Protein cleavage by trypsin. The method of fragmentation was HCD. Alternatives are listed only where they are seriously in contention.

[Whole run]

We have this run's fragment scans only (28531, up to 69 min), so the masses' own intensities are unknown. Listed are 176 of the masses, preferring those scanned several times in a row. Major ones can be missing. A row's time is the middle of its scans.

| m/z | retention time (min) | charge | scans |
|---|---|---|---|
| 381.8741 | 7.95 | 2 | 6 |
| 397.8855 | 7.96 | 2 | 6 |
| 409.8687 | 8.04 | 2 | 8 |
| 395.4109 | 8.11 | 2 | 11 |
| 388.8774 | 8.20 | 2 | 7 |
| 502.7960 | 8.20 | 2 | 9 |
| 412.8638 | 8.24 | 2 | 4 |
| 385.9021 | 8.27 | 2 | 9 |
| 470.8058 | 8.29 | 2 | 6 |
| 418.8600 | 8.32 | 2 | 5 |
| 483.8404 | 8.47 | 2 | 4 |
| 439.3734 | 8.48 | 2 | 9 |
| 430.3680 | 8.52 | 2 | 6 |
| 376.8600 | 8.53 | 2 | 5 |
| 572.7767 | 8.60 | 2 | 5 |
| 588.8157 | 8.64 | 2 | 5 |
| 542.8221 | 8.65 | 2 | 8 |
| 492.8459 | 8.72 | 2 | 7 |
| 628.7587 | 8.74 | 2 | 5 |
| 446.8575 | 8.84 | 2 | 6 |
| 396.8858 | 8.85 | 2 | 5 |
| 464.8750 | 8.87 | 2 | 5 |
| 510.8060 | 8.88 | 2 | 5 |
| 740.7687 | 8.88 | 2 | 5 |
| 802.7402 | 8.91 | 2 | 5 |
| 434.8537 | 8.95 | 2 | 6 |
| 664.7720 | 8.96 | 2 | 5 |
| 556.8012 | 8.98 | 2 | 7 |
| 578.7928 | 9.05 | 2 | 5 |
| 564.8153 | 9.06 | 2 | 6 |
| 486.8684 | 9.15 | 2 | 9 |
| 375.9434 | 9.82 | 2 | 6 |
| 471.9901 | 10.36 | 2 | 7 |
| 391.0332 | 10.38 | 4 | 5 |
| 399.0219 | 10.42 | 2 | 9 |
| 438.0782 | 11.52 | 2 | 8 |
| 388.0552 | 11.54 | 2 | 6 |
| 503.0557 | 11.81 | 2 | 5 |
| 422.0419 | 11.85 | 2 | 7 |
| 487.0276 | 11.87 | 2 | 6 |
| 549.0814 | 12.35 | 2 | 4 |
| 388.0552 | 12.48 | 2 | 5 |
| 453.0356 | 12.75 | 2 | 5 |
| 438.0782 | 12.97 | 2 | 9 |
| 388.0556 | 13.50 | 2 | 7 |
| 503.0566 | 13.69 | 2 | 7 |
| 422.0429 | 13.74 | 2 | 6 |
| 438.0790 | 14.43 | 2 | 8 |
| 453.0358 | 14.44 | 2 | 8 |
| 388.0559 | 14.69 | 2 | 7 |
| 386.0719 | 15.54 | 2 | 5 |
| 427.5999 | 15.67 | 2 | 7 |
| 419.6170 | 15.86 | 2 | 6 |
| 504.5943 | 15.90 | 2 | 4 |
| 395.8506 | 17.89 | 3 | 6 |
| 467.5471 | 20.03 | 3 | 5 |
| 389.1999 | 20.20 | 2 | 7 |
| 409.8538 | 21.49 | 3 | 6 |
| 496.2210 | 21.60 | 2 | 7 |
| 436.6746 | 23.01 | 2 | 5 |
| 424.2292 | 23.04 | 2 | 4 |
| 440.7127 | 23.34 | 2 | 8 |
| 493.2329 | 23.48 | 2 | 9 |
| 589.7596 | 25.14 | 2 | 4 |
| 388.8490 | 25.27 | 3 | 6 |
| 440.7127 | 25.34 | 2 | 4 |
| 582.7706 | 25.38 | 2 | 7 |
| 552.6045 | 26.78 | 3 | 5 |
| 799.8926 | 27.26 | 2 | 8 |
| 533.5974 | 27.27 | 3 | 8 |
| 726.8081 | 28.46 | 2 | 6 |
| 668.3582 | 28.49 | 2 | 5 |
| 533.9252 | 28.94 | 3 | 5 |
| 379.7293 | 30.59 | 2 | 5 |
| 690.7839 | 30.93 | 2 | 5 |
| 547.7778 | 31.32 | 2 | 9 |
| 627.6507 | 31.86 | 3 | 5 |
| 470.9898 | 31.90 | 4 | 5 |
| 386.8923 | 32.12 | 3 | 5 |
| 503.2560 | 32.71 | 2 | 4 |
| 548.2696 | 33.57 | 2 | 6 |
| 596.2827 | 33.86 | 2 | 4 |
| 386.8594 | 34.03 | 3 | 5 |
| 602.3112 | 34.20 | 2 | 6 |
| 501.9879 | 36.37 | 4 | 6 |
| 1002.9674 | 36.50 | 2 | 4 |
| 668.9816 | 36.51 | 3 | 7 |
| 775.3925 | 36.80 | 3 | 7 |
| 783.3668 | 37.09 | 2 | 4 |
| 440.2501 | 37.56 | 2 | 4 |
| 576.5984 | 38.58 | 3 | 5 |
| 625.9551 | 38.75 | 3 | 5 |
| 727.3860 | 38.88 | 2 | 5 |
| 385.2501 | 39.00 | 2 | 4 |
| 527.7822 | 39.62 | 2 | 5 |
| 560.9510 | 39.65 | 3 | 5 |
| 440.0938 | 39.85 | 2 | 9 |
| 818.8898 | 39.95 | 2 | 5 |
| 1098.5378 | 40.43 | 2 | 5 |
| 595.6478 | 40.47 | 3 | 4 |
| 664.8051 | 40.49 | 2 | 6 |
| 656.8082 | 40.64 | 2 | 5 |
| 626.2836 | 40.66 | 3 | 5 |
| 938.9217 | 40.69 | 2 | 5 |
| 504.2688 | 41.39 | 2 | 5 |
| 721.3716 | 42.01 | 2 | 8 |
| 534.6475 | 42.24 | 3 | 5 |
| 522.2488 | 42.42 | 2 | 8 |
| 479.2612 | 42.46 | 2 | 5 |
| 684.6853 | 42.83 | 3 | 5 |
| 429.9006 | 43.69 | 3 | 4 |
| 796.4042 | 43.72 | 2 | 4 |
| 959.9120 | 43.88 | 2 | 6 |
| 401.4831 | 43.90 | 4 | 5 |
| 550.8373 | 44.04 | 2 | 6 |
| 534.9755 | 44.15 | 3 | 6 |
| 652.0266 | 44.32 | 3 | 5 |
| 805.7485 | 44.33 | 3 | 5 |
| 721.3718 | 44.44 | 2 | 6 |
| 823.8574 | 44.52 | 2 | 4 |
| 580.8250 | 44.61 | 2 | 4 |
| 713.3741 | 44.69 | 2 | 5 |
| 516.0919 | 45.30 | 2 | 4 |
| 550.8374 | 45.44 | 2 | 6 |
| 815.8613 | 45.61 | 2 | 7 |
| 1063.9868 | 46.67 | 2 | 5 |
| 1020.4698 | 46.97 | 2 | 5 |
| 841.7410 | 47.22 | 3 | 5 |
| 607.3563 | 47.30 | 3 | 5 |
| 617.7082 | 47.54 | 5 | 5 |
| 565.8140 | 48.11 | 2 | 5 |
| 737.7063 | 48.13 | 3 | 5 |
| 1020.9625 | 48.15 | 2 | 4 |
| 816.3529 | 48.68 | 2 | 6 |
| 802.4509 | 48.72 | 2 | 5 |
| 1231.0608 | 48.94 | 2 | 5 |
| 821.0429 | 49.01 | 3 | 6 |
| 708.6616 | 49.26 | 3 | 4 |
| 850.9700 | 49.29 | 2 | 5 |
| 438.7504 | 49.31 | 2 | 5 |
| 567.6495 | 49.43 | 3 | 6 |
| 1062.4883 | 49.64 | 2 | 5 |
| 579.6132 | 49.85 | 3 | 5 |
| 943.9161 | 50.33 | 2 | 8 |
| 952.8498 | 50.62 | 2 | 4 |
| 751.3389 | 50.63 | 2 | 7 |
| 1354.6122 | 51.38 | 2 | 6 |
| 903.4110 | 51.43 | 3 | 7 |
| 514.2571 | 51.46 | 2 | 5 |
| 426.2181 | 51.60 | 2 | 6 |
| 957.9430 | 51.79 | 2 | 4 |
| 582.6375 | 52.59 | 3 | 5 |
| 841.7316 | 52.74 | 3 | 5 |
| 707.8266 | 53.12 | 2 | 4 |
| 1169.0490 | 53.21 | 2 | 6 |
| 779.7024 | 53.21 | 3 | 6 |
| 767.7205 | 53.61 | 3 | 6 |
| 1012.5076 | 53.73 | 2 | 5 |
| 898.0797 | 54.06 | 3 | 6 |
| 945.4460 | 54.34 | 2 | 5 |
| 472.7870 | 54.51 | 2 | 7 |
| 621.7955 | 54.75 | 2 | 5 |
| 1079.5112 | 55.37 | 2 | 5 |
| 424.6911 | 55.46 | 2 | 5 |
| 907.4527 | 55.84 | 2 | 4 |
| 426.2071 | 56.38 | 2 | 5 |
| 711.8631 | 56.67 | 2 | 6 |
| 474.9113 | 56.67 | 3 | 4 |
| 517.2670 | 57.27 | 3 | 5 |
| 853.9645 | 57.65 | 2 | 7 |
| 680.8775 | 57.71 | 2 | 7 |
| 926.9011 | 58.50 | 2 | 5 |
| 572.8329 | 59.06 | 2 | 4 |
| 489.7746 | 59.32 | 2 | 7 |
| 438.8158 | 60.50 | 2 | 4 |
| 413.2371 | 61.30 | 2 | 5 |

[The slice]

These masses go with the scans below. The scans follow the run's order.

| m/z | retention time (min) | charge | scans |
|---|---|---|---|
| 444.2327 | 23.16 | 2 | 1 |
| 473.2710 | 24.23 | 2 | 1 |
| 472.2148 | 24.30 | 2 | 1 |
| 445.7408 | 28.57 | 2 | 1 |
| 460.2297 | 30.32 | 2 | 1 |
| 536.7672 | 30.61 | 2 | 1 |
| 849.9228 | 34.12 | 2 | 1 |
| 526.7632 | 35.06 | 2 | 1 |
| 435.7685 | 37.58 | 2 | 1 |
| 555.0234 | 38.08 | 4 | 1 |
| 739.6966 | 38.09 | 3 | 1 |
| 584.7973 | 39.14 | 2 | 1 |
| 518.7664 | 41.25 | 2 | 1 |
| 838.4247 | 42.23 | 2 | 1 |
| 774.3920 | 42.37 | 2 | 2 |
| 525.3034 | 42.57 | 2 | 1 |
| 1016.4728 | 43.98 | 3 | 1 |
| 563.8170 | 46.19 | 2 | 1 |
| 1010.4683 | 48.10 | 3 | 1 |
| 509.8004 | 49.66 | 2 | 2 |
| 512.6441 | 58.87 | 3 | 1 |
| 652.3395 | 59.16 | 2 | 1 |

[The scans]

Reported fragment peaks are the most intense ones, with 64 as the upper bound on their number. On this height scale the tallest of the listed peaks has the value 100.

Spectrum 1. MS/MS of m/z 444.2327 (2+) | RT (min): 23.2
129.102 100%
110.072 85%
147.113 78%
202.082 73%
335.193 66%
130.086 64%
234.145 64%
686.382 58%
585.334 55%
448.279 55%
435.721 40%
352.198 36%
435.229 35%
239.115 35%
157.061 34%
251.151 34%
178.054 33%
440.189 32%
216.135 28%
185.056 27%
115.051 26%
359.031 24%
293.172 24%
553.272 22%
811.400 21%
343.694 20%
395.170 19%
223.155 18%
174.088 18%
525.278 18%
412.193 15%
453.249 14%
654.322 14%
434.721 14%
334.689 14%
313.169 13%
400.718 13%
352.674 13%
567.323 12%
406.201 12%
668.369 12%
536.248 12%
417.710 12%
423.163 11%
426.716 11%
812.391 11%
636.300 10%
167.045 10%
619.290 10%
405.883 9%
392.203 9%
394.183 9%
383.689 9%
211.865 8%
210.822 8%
Interpreted peaks: 147.11 (y1 +K); 234.15 (y2 +S); 335.19 (y3 +T); 448.28 (y4 +L); 585.33 (y5 +H); 293.17 (y5(2+)); 686.38 (y6 +T); 343.69 (y6(2+)); 400.72 (y7(2+) +N); 202.08 (b2 +SN); 440.19 (b4 +TH); 553.27 (b5 +L); 654.32 (b6 +T); 129.10 (y1-H2O); 130.09 (y1-NH3); 216.14 (y2-H2O); 567.32 (y5-H2O); 668.37 (y6-H2O); 334.69 (y6-H2O(2+)); 392.20 (y7-NH3(2+)); 185.06 (b2-NH3); 423.16 (b4-NH3); 536.25 (b5-NH3); 636.30 (b6-H2O); 174.09 (a2); 412.19 (a4); 525.28 (a5); 435.23 (precursor-H2O(2+)); 435.72 (precursor-NH3(2+)); 223.16 (HL-CO internal); 239.12 (TH internal); 251.15 (HL internal); 352.20 (THL internal); 453.25 (THLT internal); 110.07 (imm H)
First choice: SNTHLTSK
Probability correct: 0.99

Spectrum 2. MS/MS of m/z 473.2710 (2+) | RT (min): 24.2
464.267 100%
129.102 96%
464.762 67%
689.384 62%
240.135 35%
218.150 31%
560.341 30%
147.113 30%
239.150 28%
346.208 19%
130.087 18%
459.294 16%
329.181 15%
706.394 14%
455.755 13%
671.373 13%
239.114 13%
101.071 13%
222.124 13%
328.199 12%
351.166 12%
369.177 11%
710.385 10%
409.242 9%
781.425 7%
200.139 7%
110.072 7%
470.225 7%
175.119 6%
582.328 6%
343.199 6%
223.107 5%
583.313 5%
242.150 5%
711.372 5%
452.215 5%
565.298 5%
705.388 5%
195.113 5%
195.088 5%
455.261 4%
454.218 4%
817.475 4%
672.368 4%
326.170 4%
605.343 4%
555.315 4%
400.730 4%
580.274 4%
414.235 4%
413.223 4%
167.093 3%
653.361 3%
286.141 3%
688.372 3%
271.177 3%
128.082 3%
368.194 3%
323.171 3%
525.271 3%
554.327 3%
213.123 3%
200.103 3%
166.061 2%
Interpreted peaks: 147.11 (y1 +K); 218.15 (y2 +A); 346.21 (y3 +Q); 459.29 (y4 +I); 560.34 (y5 +T); 689.38 (y6 +E); 817.48 (y7 +K); 409.24 (y7(2+)); 129.10 (y1-H2O); 130.09 (y1-NH3); 200.14 (y2-H2O); 328.20 (y3-H2O); 329.18 (y3-NH3); 671.37 (y6-H2O); 400.73 (y7-NH3(2+)); 239.15 (b2-H2O); 240.14 (b2-NH3); 368.19 (b3-H2O); 369.18 (b3-NH3); 470.23 (b4-NH3); 582.33 (b5-H2O); 583.31 (b5-NH3); 710.39 (b6-H2O); 711.37 (b6-NH3); 781.43 (b7-H2O); 101.07 (a1); 464.27 (precursor-H2O(2+)); 464.76 (precursor-NH3(2+)); 200.10 (QA internal); 242.15 (IQ internal); 343.20 (TIQ internal); 414.24 (TIQA internal)
First choice: QKETIQAK
Probability correct: 0.99

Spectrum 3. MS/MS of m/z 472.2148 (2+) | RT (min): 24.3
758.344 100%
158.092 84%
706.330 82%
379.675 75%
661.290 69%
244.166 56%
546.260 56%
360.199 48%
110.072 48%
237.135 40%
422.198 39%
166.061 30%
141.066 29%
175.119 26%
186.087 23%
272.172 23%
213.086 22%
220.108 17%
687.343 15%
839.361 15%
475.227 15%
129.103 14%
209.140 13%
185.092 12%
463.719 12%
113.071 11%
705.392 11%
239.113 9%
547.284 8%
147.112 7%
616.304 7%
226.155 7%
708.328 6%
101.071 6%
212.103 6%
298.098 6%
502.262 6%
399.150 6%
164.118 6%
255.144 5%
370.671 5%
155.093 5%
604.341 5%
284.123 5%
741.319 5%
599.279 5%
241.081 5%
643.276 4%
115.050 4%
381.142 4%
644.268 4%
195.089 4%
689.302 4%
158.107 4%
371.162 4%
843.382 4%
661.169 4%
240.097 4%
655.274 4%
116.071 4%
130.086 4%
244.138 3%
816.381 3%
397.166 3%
Interpreted peaks: 175.12 (y1 +R); 360.20 (y3 +GQ); 475.23 (y4 +D); 546.26 (y5 +A); 661.29 (y6 +D); 758.34 (y7 +P); 379.68 (y7(2+)); 186.09 (b2 +NA); 643.28 (y6-H2O); 644.27 (y6-NH3); 741.32 (y7-NH3); 370.67 (y7-H2O(2+)); 371.16 (y7-NH3(2+)); 381.14 (b4-NH3); 158.09 (a2); 255.14 (a3); 185.09 (PD-CO internal); 213.09 (PD internal); 284.12 (APD internal); 399.15 (PDAD internal); 101.07 (imm Q)
First choice: NAPDADGQR
Probability correct: 0.99

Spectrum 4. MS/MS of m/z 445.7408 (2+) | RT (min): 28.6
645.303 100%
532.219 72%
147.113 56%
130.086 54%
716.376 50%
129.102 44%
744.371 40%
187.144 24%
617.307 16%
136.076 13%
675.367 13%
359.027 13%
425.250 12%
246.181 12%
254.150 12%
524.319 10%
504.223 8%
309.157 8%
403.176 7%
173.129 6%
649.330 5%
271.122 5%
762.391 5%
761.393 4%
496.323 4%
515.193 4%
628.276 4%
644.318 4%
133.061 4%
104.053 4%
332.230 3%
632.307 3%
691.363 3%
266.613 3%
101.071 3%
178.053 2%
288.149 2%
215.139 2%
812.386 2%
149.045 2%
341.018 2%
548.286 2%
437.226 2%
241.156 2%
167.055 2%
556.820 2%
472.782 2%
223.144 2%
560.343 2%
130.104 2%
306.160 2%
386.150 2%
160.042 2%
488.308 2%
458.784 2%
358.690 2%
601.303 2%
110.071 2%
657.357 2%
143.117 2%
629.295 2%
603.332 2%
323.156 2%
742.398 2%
Interpreted peaks: 147.11 (y1 +K); 246.18 (y2 +V); 488.31 (y4 +EL); 603.33 (y5 +D); 288.15 (b2 +MR); 403.18 (b3 +D); 532.22 (b4 +E); 266.61 (b4(2+)); 645.30 (b5 +L); 323.16 (b5(2+)); 744.37 (b6 +V); 129.10 (y1-H2O); 130.09 (y1-NH3); 271.12 (b2-NH3); 386.15 (b3-NH3); 515.19 (b4-NH3); 628.28 (b5-NH3); 504.22 (a4); 617.31 (a5); 716.38 (a6); 437.23 (precursor-NH3(2+)); 104.05 (imm M); 130.10 (y1-H2O iso1)
First choice: MRDELVK
Probability correct: 0.98

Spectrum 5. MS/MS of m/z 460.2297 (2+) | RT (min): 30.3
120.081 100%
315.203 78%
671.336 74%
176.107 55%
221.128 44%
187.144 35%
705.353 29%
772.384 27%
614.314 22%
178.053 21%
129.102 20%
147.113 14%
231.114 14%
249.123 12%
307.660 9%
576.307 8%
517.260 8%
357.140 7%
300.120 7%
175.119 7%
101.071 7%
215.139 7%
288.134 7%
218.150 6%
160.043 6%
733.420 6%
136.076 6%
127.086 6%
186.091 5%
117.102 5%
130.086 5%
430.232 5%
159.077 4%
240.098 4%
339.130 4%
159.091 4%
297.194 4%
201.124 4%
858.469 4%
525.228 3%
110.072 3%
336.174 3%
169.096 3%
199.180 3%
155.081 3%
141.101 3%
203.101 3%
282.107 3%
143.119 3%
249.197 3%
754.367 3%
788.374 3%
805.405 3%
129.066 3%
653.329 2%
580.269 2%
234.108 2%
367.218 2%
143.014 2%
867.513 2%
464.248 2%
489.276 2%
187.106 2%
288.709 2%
Interpreted peaks: 147.11 (y1 +K); 218.15 (y2 +A); 315.20 (y3 +P); 430.23 (y4 +D); 517.26 (y5 +S); 614.31 (y6 +P); 307.66 (y6(2+)); 671.34 (y7 +G); 336.17 (y7(2+)); 772.38 (y8 +T); 249.12 (b2 +FT); 129.10 (y1-H2O); 130.09 (y1-NH3); 201.12 (y2-NH3); 297.19 (y3-H2O); 653.33 (y7-H2O); 754.37 (y8-H2O); 231.11 (b2-H2O); 288.13 (b3-H2O); 221.13 (a2); 127.09 (GP-CO internal); 141.10 (PA-CO internal); 155.08 (GP internal); 159.08 (TG internal); 169.10 (PA internal); 282.11 (PSD-H2O internal); 300.12 (PSD internal); 357.14 (GPSD internal); 120.08 (imm F)
First choice: FTGPSDPAK
Probability correct: 0.99

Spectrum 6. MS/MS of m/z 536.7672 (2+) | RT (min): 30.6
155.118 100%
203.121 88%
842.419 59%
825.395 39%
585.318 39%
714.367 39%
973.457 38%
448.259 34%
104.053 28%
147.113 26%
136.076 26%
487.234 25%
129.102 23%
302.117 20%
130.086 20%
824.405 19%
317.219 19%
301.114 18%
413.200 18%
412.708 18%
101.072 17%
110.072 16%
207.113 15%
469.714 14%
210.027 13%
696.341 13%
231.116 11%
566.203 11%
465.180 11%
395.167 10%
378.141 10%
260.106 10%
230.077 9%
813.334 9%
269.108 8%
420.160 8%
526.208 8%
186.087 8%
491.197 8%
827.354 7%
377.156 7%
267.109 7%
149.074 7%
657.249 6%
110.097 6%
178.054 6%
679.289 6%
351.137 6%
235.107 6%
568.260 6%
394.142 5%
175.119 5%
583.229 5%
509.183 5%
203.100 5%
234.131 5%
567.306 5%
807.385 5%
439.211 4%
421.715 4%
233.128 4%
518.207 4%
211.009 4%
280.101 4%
Interpreted peaks: 147.11 (y1 +K); 317.22 (y3 +GL); 448.26 (y4 +M); 585.32 (y5 +H); 714.37 (y6 +E); 842.42 (y7 +Q); 421.72 (y7(2+)); 973.46 (y8 +M); 487.23 (y8(2+)); 231.12 (b2 +VM); 813.33 (b7); 129.10 (y1-H2O); 130.09 (y1-NH3); 824.41 (y7-H2O); 825.40 (y7-NH3); 412.71 (y7-H2O(2+)); 413.20 (y7-NH3(2+)); 203.12 (a2); 260.11 (MQ internal); 267.11 (EH internal); 269.11 (HM internal); 377.16 (QEH-H2O internal); 395.17 (QEH internal); 439.21 (HMGL internal); 526.21 (MQEH internal); 101.07 (imm Q); 104.05 (imm M); 110.07 (imm H)
First choice: VMQEHMGLK
Probability correct: 0.99

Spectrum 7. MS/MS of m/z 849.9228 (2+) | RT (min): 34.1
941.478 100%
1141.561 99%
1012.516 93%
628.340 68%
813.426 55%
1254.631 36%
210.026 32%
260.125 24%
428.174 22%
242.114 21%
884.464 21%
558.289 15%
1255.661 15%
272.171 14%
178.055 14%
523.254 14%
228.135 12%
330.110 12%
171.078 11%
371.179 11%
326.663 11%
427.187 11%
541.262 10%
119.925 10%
Interpreted peaks: 272.17 (y2 +PR); 628.34 (y6); 813.43 (y8 +GQ); 884.46 (y9 +A); 941.48 (y10 +G); 1012.52 (y11 +A); 1141.56 (y12 +E); 1254.63 (y13 +L); 260.13 (b3 +TSA); 558.29 (b6 +ANL); 171.08 (b2-H2O); 242.11 (b3-H2O); 427.19 (b5-H2O); 428.17 (b5-NH3); 541.26 (b6-NH3); 228.14 (NL internal)
First choice: TSAANLEAGAGQPTSAPR
Probability correct: 0.99

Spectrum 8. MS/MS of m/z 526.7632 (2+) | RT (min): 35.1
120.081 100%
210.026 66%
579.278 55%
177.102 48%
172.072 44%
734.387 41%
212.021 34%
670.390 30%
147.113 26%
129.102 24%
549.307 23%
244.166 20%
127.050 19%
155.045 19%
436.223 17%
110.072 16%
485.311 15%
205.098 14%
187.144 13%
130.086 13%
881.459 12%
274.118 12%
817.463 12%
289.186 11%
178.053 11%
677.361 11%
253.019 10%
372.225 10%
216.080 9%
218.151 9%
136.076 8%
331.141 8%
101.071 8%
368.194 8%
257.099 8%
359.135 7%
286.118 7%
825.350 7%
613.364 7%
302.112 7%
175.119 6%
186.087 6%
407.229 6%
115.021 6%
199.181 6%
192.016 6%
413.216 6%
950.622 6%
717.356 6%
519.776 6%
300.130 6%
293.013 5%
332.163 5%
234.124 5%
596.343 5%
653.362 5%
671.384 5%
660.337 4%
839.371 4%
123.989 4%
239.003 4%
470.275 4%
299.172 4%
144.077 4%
Interpreted peaks: 147.11 (y1 +K); 218.15 (y2 +A); 289.19 (y3 +A); 436.22 (y4 +M(ox)); 549.31 (y5 +L); 677.36 (y6 +Q); 734.39 (y7 +G); 881.46 (y8 +F); 172.07 (b2 +GN); 129.10 (y1-H2O); 130.09 (y1-NH3); 372.23 (y4-CH4SO); 485.31 (y5-CH4SO); 613.36 (y6-CH4SO); 660.34 (y6-NH3); 670.39 (y7-CH4SO); 717.36 (y7-NH3); 817.46 (y8-CH4SO); 155.05 (b2-NH3); 302.11 (b3-NH3); 359.14 (b4-NH3); 144.08 (a2); 299.17 (GQL internal); 332.16 (LM(ox)A internal); 101.07 (imm Q); 120.08 (imm F)
First choice: GNFGQLM(ox)AAK
Probability correct: 0.99

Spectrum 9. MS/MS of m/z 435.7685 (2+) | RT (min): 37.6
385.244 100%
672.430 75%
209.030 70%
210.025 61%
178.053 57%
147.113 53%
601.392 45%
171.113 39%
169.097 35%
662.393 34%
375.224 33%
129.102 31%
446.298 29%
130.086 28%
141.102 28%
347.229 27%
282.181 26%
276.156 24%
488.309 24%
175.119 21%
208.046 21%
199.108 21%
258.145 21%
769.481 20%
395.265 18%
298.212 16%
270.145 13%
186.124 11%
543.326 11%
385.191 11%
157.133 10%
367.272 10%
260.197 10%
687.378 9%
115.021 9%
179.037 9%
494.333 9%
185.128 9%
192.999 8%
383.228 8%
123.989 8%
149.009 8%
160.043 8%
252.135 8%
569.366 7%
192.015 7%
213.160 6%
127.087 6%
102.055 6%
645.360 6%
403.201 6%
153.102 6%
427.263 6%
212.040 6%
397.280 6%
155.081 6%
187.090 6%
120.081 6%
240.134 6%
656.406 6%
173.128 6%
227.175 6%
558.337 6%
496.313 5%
Interpreted peaks: 147.11 (y1 +K); 276.16 (y2 +E); 375.22 (y3 +V); 488.31 (y4 +I); 601.39 (y5 +L); 672.43 (y6 +A); 769.48 (y7 +P); 385.24 (y7(2+)); 199.11 (b2 +TP); 270.15 (b3 +A); 383.23 (b4 +L); 496.31 (b5 +I); 129.10 (y1-H2O); 130.09 (y1-NH3); 258.15 (y2-H2O); 252.14 (b3-H2O); 171.11 (a2); 141.10 (PA-CO internal); 157.13 (AL-CO internal); 169.10 (PA internal); 185.13 (AL internal); 213.16 (IV internal); 227.18 (LI internal); 282.18 (PAL internal); 298.21 (ALI internal); 395.27 (PALI internal); 397.28 (ALIV internal); 494.33 (PALIV internal); 102.06 (imm E)
First choice: TPALIVEK
Probability correct: 0.99

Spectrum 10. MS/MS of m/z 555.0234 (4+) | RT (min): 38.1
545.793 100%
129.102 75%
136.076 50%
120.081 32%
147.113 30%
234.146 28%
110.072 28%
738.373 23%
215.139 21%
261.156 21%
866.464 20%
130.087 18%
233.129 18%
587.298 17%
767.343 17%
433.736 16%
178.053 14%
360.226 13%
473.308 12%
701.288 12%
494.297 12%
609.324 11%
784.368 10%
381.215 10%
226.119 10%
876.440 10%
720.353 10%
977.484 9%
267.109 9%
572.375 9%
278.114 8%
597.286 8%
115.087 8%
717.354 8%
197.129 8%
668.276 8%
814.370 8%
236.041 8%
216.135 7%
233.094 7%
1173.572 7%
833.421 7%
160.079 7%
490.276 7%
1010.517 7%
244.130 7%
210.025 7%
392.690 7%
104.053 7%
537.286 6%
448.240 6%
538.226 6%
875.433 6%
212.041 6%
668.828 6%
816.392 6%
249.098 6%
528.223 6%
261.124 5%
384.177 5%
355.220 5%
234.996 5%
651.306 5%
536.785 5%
Interpreted peaks: 147.11 (y1 +K); 261.16 (y2 +N); 360.23 (y3 +V); 473.31 (y4 +I); 572.38 (y5 +V); 355.22 (y6(2+) +H); 1010.52 (y9 +DEG); 587.30 (y10(2+) +Y); 668.83 (y11(2+) +Y); 717.35 (y12(2+) +P); 784.37 (b6); 392.69 (b6(2+)); 129.10 (y1-H2O); 130.09 (y1-NH3); 244.13 (y2-NH3); 767.34 (b6-NH3); 384.18 (b6-NH3(2+)); 538.23 (NPYY internal); 110.07 (imm H); 120.08 (imm F); 136.08 (imm Y)
First choice: VR(cit)EHFNPYYDEGHVIVNK
Probability correct: 0.75
Next best: VREHFN(deam)PYYDEGHVIVNK (confidence 0.10)
The fragments leave the site open.

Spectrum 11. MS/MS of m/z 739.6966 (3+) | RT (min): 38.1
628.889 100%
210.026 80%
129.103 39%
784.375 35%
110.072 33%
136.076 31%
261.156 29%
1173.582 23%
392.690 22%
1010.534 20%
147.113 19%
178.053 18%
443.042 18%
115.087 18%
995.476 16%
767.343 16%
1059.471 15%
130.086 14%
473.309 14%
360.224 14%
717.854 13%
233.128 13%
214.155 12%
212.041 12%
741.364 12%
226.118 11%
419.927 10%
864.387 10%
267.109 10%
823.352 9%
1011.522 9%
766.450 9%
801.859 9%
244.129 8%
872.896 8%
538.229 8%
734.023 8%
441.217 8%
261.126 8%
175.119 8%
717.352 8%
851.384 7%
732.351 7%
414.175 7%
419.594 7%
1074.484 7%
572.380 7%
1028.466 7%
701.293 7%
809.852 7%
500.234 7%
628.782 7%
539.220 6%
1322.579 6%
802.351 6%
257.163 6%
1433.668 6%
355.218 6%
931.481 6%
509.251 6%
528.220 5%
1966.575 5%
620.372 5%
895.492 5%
Interpreted peaks: 147.11 (y1 +K); 261.16 (y2 +N); 360.22 (y3 +V); 473.31 (y4 +I); 572.38 (y5 +V); 355.22 (y6(2+) +H); 766.45 (y7 +G); 895.49 (y8 +E); 1010.53 (y9 +D); 1173.58 (y10 +Y); 717.35 (y12(2+) +PY); 257.16 (b2 +VR(cit)); 784.38 (b6); 392.69 (b6(2+)); 441.22 (b7(2+) +P); 1322.58 (b10 +YYD); 823.35 (b13(2+) +EGH); 872.90 (b14(2+) +V); 129.10 (y1-H2O); 130.09 (y1-NH3); 244.13 (y2-NH3); 767.34 (b6-NH3); 864.39 (b7-NH3); 734.02 (precursor-NH3(3+)); 414.18 (EHF internal); 528.22 (EHFN internal); 538.23 (NPYY internal); 110.07 (imm H); 136.08 (imm Y); 717.85 (y12(2+) iso1)
First choice: VR(cit)EHFNPYYDEGHVIVNK
Probability correct: 0.70
Next best: VREHFN(deam)PYYDEGHVIVNK (confidence 0.15)
The fragments leave the site open.

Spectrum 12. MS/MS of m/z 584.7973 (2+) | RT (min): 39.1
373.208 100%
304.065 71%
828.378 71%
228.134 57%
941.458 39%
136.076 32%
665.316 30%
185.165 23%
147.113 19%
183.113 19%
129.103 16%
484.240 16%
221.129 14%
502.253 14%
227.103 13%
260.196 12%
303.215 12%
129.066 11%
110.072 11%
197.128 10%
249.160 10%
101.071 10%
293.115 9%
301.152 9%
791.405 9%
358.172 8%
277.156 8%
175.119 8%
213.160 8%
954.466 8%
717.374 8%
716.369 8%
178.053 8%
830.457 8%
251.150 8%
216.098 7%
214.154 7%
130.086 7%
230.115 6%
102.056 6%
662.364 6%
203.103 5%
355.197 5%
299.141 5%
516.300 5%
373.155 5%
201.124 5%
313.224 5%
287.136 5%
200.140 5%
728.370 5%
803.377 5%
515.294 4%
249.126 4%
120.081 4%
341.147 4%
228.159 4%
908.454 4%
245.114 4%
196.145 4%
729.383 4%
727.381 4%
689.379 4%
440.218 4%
Interpreted peaks: 147.11 (y1 +K); 373.21 (y3 +PE); 502.25 (y4 +E); 665.32 (y5 +Y); 828.38 (y6 +Y); 941.46 (y7 +I); 129.07 (b2 +GA); 228.13 (b3 +V); 129.10 (y1-H2O); 130.09 (y1-NH3); 355.20 (y3-H2O); 484.24 (y4-H2O); 101.07 (a2); 200.14 (a3); 185.17 (VI-CO internal); 213.16 (VI internal); 227.10 (EP internal); 249.16 (IY-CO internal); 277.16 (IY internal); 293.12 (YE internal); 440.22 (IYY internal); 102.06 (imm E); 136.08 (imm Y)
First choice: GAVIYYEPEK
Probability correct: 0.99

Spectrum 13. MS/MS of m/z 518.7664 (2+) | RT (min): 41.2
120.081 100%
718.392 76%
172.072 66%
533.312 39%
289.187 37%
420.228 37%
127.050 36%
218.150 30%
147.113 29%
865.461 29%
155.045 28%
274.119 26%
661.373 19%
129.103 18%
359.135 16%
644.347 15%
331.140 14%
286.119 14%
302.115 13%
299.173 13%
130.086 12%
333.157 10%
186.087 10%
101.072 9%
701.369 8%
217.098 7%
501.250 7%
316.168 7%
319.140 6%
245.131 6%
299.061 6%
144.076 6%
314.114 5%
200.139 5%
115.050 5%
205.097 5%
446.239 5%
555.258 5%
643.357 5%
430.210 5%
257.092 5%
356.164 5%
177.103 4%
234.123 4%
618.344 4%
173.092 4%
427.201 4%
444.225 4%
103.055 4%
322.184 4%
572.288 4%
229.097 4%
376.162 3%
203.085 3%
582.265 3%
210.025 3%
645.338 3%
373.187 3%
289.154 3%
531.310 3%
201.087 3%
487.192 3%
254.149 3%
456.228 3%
Compared with scan 8, this peptide measures about 15.99 Da lighter. Recurring here: scan 8's b2, y1, y2 and y3. Moved by the same mass: that scan's y4 to 420.23, y5 to 533.31, y6 to 661.37, y7 to 718.39, y8 to 865.46.
Interpreted peaks: 147.11 (y1 +K); 218.15 (y2 +A); 289.19 (y3 +A); 420.23 (y4 +M); 533.31 (y5 +L); 661.37 (y6 +Q); 718.39 (y7 +G); 865.46 (y8 +F); 172.07 (b2 +GN); 319.14 (b3 +F); 376.16 (b4 +G); 129.10 (y1-H2O); 130.09 (y1-NH3); 200.14 (y2-H2O); 644.35 (y6-NH3); 701.37 (y7-NH3); 155.05 (b2-NH3); 302.12 (b3-NH3); 359.14 (b4-NH3); 487.19 (b5-NH3); 144.08 (a2); 177.10 (FG-CO internal); 186.09 (GQ internal); 203.09 (MA internal); 205.10 (FG internal); 245.13 (LM internal); 299.17 (GQL internal); 316.17 (LMA internal); 333.16 (FGQ internal); 373.19 (QLM internal); 430.21 (GQLM internal); 444.23 (QLMA internal); 446.24 (FGQL internal); 101.07 (imm Q); 120.08 (imm F)
First choice: GNFGQLMAAK
Probability correct: 0.99

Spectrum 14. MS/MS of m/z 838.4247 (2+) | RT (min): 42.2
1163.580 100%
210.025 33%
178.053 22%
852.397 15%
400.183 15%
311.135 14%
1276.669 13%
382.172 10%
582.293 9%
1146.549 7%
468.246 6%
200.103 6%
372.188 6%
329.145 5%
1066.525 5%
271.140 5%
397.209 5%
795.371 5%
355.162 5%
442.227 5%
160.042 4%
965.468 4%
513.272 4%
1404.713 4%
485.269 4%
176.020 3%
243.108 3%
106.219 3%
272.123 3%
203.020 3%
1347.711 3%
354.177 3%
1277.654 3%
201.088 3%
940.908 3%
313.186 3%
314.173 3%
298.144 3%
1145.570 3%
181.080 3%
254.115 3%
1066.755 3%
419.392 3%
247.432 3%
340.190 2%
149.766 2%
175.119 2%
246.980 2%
Interpreted peaks: 175.12 (y1 +R); 795.37 (y6); 852.40 (y7 +G); 965.47 (y8 +L); 1066.53 (y9 +T); 1163.58 (y10 +P); 582.29 (y10(2+)); 1276.67 (y11 +L); 1347.71 (y12 +A); 1404.71 (y13 +G); 201.09 (b2 +EA); 272.12 (b3 +A); 329.15 (b4 +G); 400.18 (b5 +A); 513.27 (b6 +L); 1145.57 (y10-H2O); 1146.55 (y10-NH3); 254.12 (b3-H2O); 311.14 (b4-H2O); 382.17 (b5-H2O); 372.19 (a5); 485.27 (a6); 200.10 (AAG internal); 243.11 (NQ internal); 271.14 (AAGA internal); 313.19 (AGAL internal)
First choice: EAAGALPTLGSNQQYR
Probability correct: 0.99

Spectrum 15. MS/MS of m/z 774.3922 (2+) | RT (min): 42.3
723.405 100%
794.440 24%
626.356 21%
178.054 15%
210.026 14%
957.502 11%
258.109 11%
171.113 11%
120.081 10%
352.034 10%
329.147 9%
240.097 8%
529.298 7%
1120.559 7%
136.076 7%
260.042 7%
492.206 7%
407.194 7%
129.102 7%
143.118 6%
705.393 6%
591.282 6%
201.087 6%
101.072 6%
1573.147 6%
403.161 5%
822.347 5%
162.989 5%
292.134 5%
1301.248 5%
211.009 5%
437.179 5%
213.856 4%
Interpreted peaks: 529.30 (y5); 626.36 (y6 +P); 723.41 (y7 +P); 794.44 (y8 +A); 957.50 (y9 +Y); 1120.56 (y10 +Y); 171.11 (b2 +VA); 591.28 (b5 +EQY); 129.10 (y1-H2O); 705.39 (y7-H2O); 143.12 (a2); 201.09 (AE internal); 240.10 (EQ-H2O internal); 258.11 (EQ internal); 329.15 (AEQ internal); 407.19 (PPPD internal); 492.21 (AEQY internal); 101.07 (imm Q); 136.08 (imm Y)
First choice: VAEQYYAPPPDLGK
Probability correct: 0.99

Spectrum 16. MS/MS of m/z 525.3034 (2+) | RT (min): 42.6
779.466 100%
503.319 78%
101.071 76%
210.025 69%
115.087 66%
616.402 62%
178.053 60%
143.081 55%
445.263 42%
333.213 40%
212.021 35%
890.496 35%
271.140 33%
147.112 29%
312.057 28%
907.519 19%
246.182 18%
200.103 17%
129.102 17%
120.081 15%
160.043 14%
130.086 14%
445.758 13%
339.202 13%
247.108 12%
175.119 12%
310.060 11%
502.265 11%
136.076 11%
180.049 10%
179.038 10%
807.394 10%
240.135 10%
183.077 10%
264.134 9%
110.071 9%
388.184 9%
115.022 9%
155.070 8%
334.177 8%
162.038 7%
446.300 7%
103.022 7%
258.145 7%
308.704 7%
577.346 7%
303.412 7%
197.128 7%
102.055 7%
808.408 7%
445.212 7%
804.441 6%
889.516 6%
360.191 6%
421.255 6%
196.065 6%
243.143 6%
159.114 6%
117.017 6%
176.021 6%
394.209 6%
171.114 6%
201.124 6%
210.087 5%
Interpreted peaks: 147.11 (y1 +K); 246.18 (y2 +V); 333.21 (y3 +S); 446.30 (y4 +L); 503.32 (y5 +G); 616.40 (y6 +L); 308.70 (y6(2+)); 779.47 (y7 +Y); 907.52 (y8 +Q); 143.08 (b2 +AA); 271.14 (b3 +Q); 129.10 (y1-H2O); 130.09 (y1-NH3); 889.52 (y8-H2O); 890.50 (y8-NH3); 445.26 (y8-H2O(2+)); 445.76 (y8-NH3(2+)); 115.09 (a2); 243.14 (a3); 171.11 (LG internal); 200.10 (AQ internal); 201.12 (LS internal); 240.14 (GLS-H2O internal); 258.15 (GLS internal); 334.18 (YLG internal); 101.07 (imm Q); 136.08 (imm Y)
First choice: AAQYLGLSVK
Probability correct: 0.99

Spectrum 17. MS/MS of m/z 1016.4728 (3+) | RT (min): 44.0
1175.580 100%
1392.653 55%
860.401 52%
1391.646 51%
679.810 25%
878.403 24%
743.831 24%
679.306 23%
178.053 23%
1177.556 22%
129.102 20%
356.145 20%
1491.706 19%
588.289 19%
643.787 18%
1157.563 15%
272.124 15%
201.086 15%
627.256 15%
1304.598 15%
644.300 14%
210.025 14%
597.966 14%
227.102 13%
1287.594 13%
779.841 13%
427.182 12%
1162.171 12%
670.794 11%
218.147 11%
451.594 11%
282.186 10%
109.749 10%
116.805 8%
Interpreted peaks: 218.15 (y2 +AK); 878.40 (y8); 1175.58 (y11 +PTV); 588.29 (y11(2+)); 1304.60 (y12 +E); 1391.65 (y13 +S); 860.40 (b8); 643.79 (b12(2+)); 679.31 (b13(2+) +A); 743.83 (b14(2+) +E); 129.10 (y1-H2O); 1157.56 (y11-H2O); 1287.59 (y12-NH3); 644.30 (y12-NH3(2+)); 670.79 (b13-NH3(2+)); 201.09 (EA internal); 227.10 (PE internal); 272.12 (EAA internal); 356.15 (PEE internal); 427.18 (PEEA internal); 627.26 (PEEAAE internal); 679.81 (b13(2+) iso1); 1392.65 (y13 iso1)
First choice: TN(deam)GETEKVPEEAAEAVSEPTVTETAEEAK
Probability correct: 0.85

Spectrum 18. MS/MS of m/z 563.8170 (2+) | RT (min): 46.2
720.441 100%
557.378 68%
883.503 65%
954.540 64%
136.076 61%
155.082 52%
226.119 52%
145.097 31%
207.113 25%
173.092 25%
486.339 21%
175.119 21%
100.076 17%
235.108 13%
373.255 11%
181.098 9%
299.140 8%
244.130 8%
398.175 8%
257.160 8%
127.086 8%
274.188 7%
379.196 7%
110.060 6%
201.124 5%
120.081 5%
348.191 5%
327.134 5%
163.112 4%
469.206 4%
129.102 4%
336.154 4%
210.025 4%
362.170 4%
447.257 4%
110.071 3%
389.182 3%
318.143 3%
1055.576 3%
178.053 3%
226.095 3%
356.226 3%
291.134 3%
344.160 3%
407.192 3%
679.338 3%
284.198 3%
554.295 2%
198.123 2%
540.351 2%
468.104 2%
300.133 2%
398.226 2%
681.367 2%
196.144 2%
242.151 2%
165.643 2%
Interpreted peaks: 175.12 (y1 +R); 274.19 (y2 +V); 373.26 (y3 +V); 486.34 (y4 +L); 557.38 (y5 +A); 720.44 (y6 +Y); 883.50 (y7 +Y); 954.54 (y8 +A); 173.09 (b2 +AT); 244.13 (b3 +A); 407.19 (b4 +Y); 257.16 (y2-NH3); 356.23 (y3-NH3); 540.35 (y5-NH3); 155.08 (b2-H2O); 226.12 (b3-H2O); 389.18 (b4-H2O); 145.10 (a2); 379.20 (a4); 207.11 (AY-CO internal); 235.11 (AY internal); 284.20 (ALV internal); 299.14 (YY-CO internal); 318.14 (TAY-H2O internal); 327.13 (YY internal); 336.15 (TAY internal); 348.19 (YAL internal); 447.26 (YALV internal); 469.21 (AYYA internal); 136.08 (imm Y)
First choice: ATAYYALVVR
Probability correct: 0.99

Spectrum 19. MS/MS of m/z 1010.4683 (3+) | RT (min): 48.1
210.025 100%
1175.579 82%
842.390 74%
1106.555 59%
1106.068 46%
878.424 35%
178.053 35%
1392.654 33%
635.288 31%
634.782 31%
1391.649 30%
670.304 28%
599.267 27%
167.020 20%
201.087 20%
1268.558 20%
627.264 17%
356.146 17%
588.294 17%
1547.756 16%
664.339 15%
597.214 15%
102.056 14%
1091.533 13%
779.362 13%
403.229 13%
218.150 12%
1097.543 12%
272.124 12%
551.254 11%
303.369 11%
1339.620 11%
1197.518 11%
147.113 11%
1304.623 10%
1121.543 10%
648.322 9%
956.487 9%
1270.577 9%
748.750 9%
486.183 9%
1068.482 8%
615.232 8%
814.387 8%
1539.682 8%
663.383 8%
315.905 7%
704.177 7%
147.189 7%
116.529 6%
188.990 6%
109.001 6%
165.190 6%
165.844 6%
Relative to scan 17, this peptide measures about 18.01 Da lighter. Recurring here: that scan's y2, y11, y11(2+), y12 and y13. Moved by the same mass, divided by the ion's charge: that scan's b8 to 842.39, b12(2+) to 634.78, b13(2+) to 670.30.
Interpreted peaks: 147.11 (y1 +K); 218.15 (y2 +A); 648.32 (y6); 1175.58 (y11); 588.29 (y11(2+)); 1304.62 (y12 +E); 1391.65 (y13 +S); 486.18 (b5); 615.23 (b6 +E); 842.39 (b8 +KV); 1068.48 (b10 +PE); 1197.52 (b11 +E); 599.27 (b11(2+)); 1268.56 (b12 +A); 634.78 (b12(2+)); 670.30 (b13(2+) +A); 1539.68 (b15 +EA); 597.21 (b6-H2O); 201.09 (EA internal); 272.12 (EAA internal); 356.15 (PEE internal); 627.26 (PEEAAE internal); 102.06 (imm E); 635.29 (b12(2+) iso1); 1392.65 (y13 iso1)
First choice: TN(-nh3)GETEKVPEEAAEAVSEPTVTETAEEAK
Probability correct: 0.70

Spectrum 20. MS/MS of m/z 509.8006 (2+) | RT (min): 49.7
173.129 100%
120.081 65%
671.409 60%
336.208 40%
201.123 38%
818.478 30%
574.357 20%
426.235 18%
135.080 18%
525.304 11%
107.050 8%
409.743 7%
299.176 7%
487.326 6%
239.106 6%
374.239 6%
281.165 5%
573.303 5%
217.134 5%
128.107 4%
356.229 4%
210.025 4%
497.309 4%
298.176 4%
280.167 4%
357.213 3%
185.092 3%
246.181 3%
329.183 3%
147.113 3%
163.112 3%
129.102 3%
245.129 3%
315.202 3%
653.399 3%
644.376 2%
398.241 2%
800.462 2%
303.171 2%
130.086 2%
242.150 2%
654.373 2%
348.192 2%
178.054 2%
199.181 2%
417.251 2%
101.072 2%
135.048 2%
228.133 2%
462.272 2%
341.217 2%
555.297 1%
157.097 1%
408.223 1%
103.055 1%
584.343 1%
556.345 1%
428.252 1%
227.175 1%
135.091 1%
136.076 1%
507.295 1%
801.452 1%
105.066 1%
Interpreted peaks: 147.11 (y1 +K); 246.18 (y2 +V); 374.24 (y3 +Q); 487.33 (y4 +L); 574.36 (y5 +S); 671.41 (y6 +P); 336.21 (y6(2+)); 818.48 (y7 +F); 409.74 (y7(2+)); 201.12 (b2 +SI); 348.19 (b3 +F); 129.10 (y1-H2O); 130.09 (y1-NH3); 356.23 (y3-H2O); 357.21 (y3-NH3); 556.35 (y5-H2O); 653.40 (y6-H2O); 800.46 (y7-H2O); 801.45 (y7-NH3); 173.13 (a2); 157.10 (PS-CO internal); 185.09 (PS internal); 217.13 (FP-CO internal); 228.13 (QV internal); 242.15 (LQ internal); 245.13 (FP internal); 280.17 (PSL-H2O internal); 298.18 (PSL internal); 329.18 (SLQ internal); 341.22 (LQV internal); 426.24 (PSLQ internal); 428.25 (SLQV internal); 525.30 (PSLQV internal); 101.07 (imm Q); 120.08 (imm F)
First choice: SIFPSLQVK
Probability correct: 0.99

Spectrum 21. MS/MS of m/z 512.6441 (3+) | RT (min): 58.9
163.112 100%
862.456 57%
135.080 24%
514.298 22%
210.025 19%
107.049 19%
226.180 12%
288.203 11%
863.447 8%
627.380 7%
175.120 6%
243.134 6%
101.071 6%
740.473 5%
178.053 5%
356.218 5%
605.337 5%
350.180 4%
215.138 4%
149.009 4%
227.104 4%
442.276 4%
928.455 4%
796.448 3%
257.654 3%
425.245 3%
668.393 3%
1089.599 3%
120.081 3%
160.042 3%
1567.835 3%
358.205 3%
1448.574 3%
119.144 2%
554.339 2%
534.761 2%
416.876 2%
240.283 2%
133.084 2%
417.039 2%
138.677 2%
Interpreted peaks: 175.12 (y1 +R); 288.20 (y2 +I); 514.30 (y4 +PE); 257.65 (y4(2+)); 627.38 (y5 +L); 740.47 (y6 +L); 243.13 (b2 +LE); 356.22 (b3 +L); 668.39 (b6 +IAQ); 796.45 (b7 +Q); 215.14 (a2); 101.07 (imm Q)
First choice: LELIAQQLLPEIR
Probability correct: 0.99

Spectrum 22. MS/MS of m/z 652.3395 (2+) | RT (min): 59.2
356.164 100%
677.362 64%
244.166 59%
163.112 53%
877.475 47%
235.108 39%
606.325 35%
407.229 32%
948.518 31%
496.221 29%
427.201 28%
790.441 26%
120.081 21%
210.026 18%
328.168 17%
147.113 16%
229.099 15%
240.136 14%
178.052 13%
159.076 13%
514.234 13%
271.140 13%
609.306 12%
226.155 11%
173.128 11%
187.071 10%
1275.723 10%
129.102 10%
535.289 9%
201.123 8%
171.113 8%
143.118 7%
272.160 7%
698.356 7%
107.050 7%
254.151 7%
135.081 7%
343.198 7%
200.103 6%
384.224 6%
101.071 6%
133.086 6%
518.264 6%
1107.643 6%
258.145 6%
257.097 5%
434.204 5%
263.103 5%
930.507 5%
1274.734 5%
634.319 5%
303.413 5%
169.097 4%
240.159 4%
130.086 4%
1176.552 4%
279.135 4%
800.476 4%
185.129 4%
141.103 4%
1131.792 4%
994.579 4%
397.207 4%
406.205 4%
Interpreted peaks: 147.11 (y1 +K); 244.17 (y2 +P); 407.23 (y3 +Y); 535.29 (y4 +Q); 606.33 (y5 +A); 677.36 (y6 +A); 790.44 (y7 +L); 877.48 (y8 +S); 948.52 (y9 +A); 257.10 (b2 +C(pyrocam)I); 356.16 (b3 +V); 427.20 (b4 +A); 514.23 (b5 +S); 698.36 (b7 +LA); 129.10 (y1-H2O); 130.09 (y1-NH3); 226.16 (y2-H2O); 518.26 (y4-NH3); 930.51 (y9-H2O); 496.22 (b5-H2O); 609.31 (b6-H2O); 229.10 (a2); 328.17 (a3); 143.12 (VA-CO internal); 159.08 (AS internal); 171.11 (VA internal); 173.13 (SL-CO internal); 185.13 (LA internal); 200.10 (AQ internal); 201.12 (SL internal); 240.14 (VAS-H2O internal); 254.15 (ASL-H2O internal); 258.15 (VAS internal); 271.14 (AAQ internal); 272.16 (ASL internal); 343.20 (ASLA internal); 384.22 (LAAQ internal); 434.20 (AAQY internal); 101.07 (imm Q)
First choice: C(pyrocam)IVASLAAQYPK
Probability correct: 0.75

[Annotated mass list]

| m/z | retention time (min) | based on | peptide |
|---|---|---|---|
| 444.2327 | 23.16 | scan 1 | SNTHLTSK |
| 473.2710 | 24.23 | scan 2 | QKETIQAK |
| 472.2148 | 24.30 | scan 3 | NAPDADGQR |
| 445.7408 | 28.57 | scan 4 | MRDELVK |
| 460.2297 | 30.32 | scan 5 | FTGPSDPAK |
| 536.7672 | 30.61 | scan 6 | VMQEHMGLK |
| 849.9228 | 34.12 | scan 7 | TSAANLEAGAGQPTSAPR |
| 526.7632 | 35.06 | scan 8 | GNFGQLM(ox)AAK |
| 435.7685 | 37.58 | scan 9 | TPALIVEK |
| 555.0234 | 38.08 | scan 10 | VR(cit)EHFNPYYDEGHVIVNK (site uncertain) |
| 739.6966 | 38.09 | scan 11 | VR(cit)EHFNPYYDEGHVIVNK (site uncertain) |
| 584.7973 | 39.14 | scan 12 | GAVIYYEPEK |
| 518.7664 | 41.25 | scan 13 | GNFGQLMAAK |
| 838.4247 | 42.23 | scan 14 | EAAGALPTLGSNQQYR |
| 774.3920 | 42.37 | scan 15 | VAEQYYAPPPDLGK |
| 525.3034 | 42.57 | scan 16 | AAQYLGLSVK |
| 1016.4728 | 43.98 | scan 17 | TN(deam)GETEKVPEEAAEAVSEPTVTETAEEAK |
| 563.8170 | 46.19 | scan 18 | ATAYYALVVR |
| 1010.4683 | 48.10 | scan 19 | TN(-nh3)GETEKVPEEAAEAVSEPTVTETAEEAK (uncertain) |
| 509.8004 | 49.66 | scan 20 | SIFPSLQVK |
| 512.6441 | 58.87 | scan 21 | LELIAQQLLPEIR |
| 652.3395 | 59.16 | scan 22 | C(pyrocam)IVASLAAQYPK (uncertain) |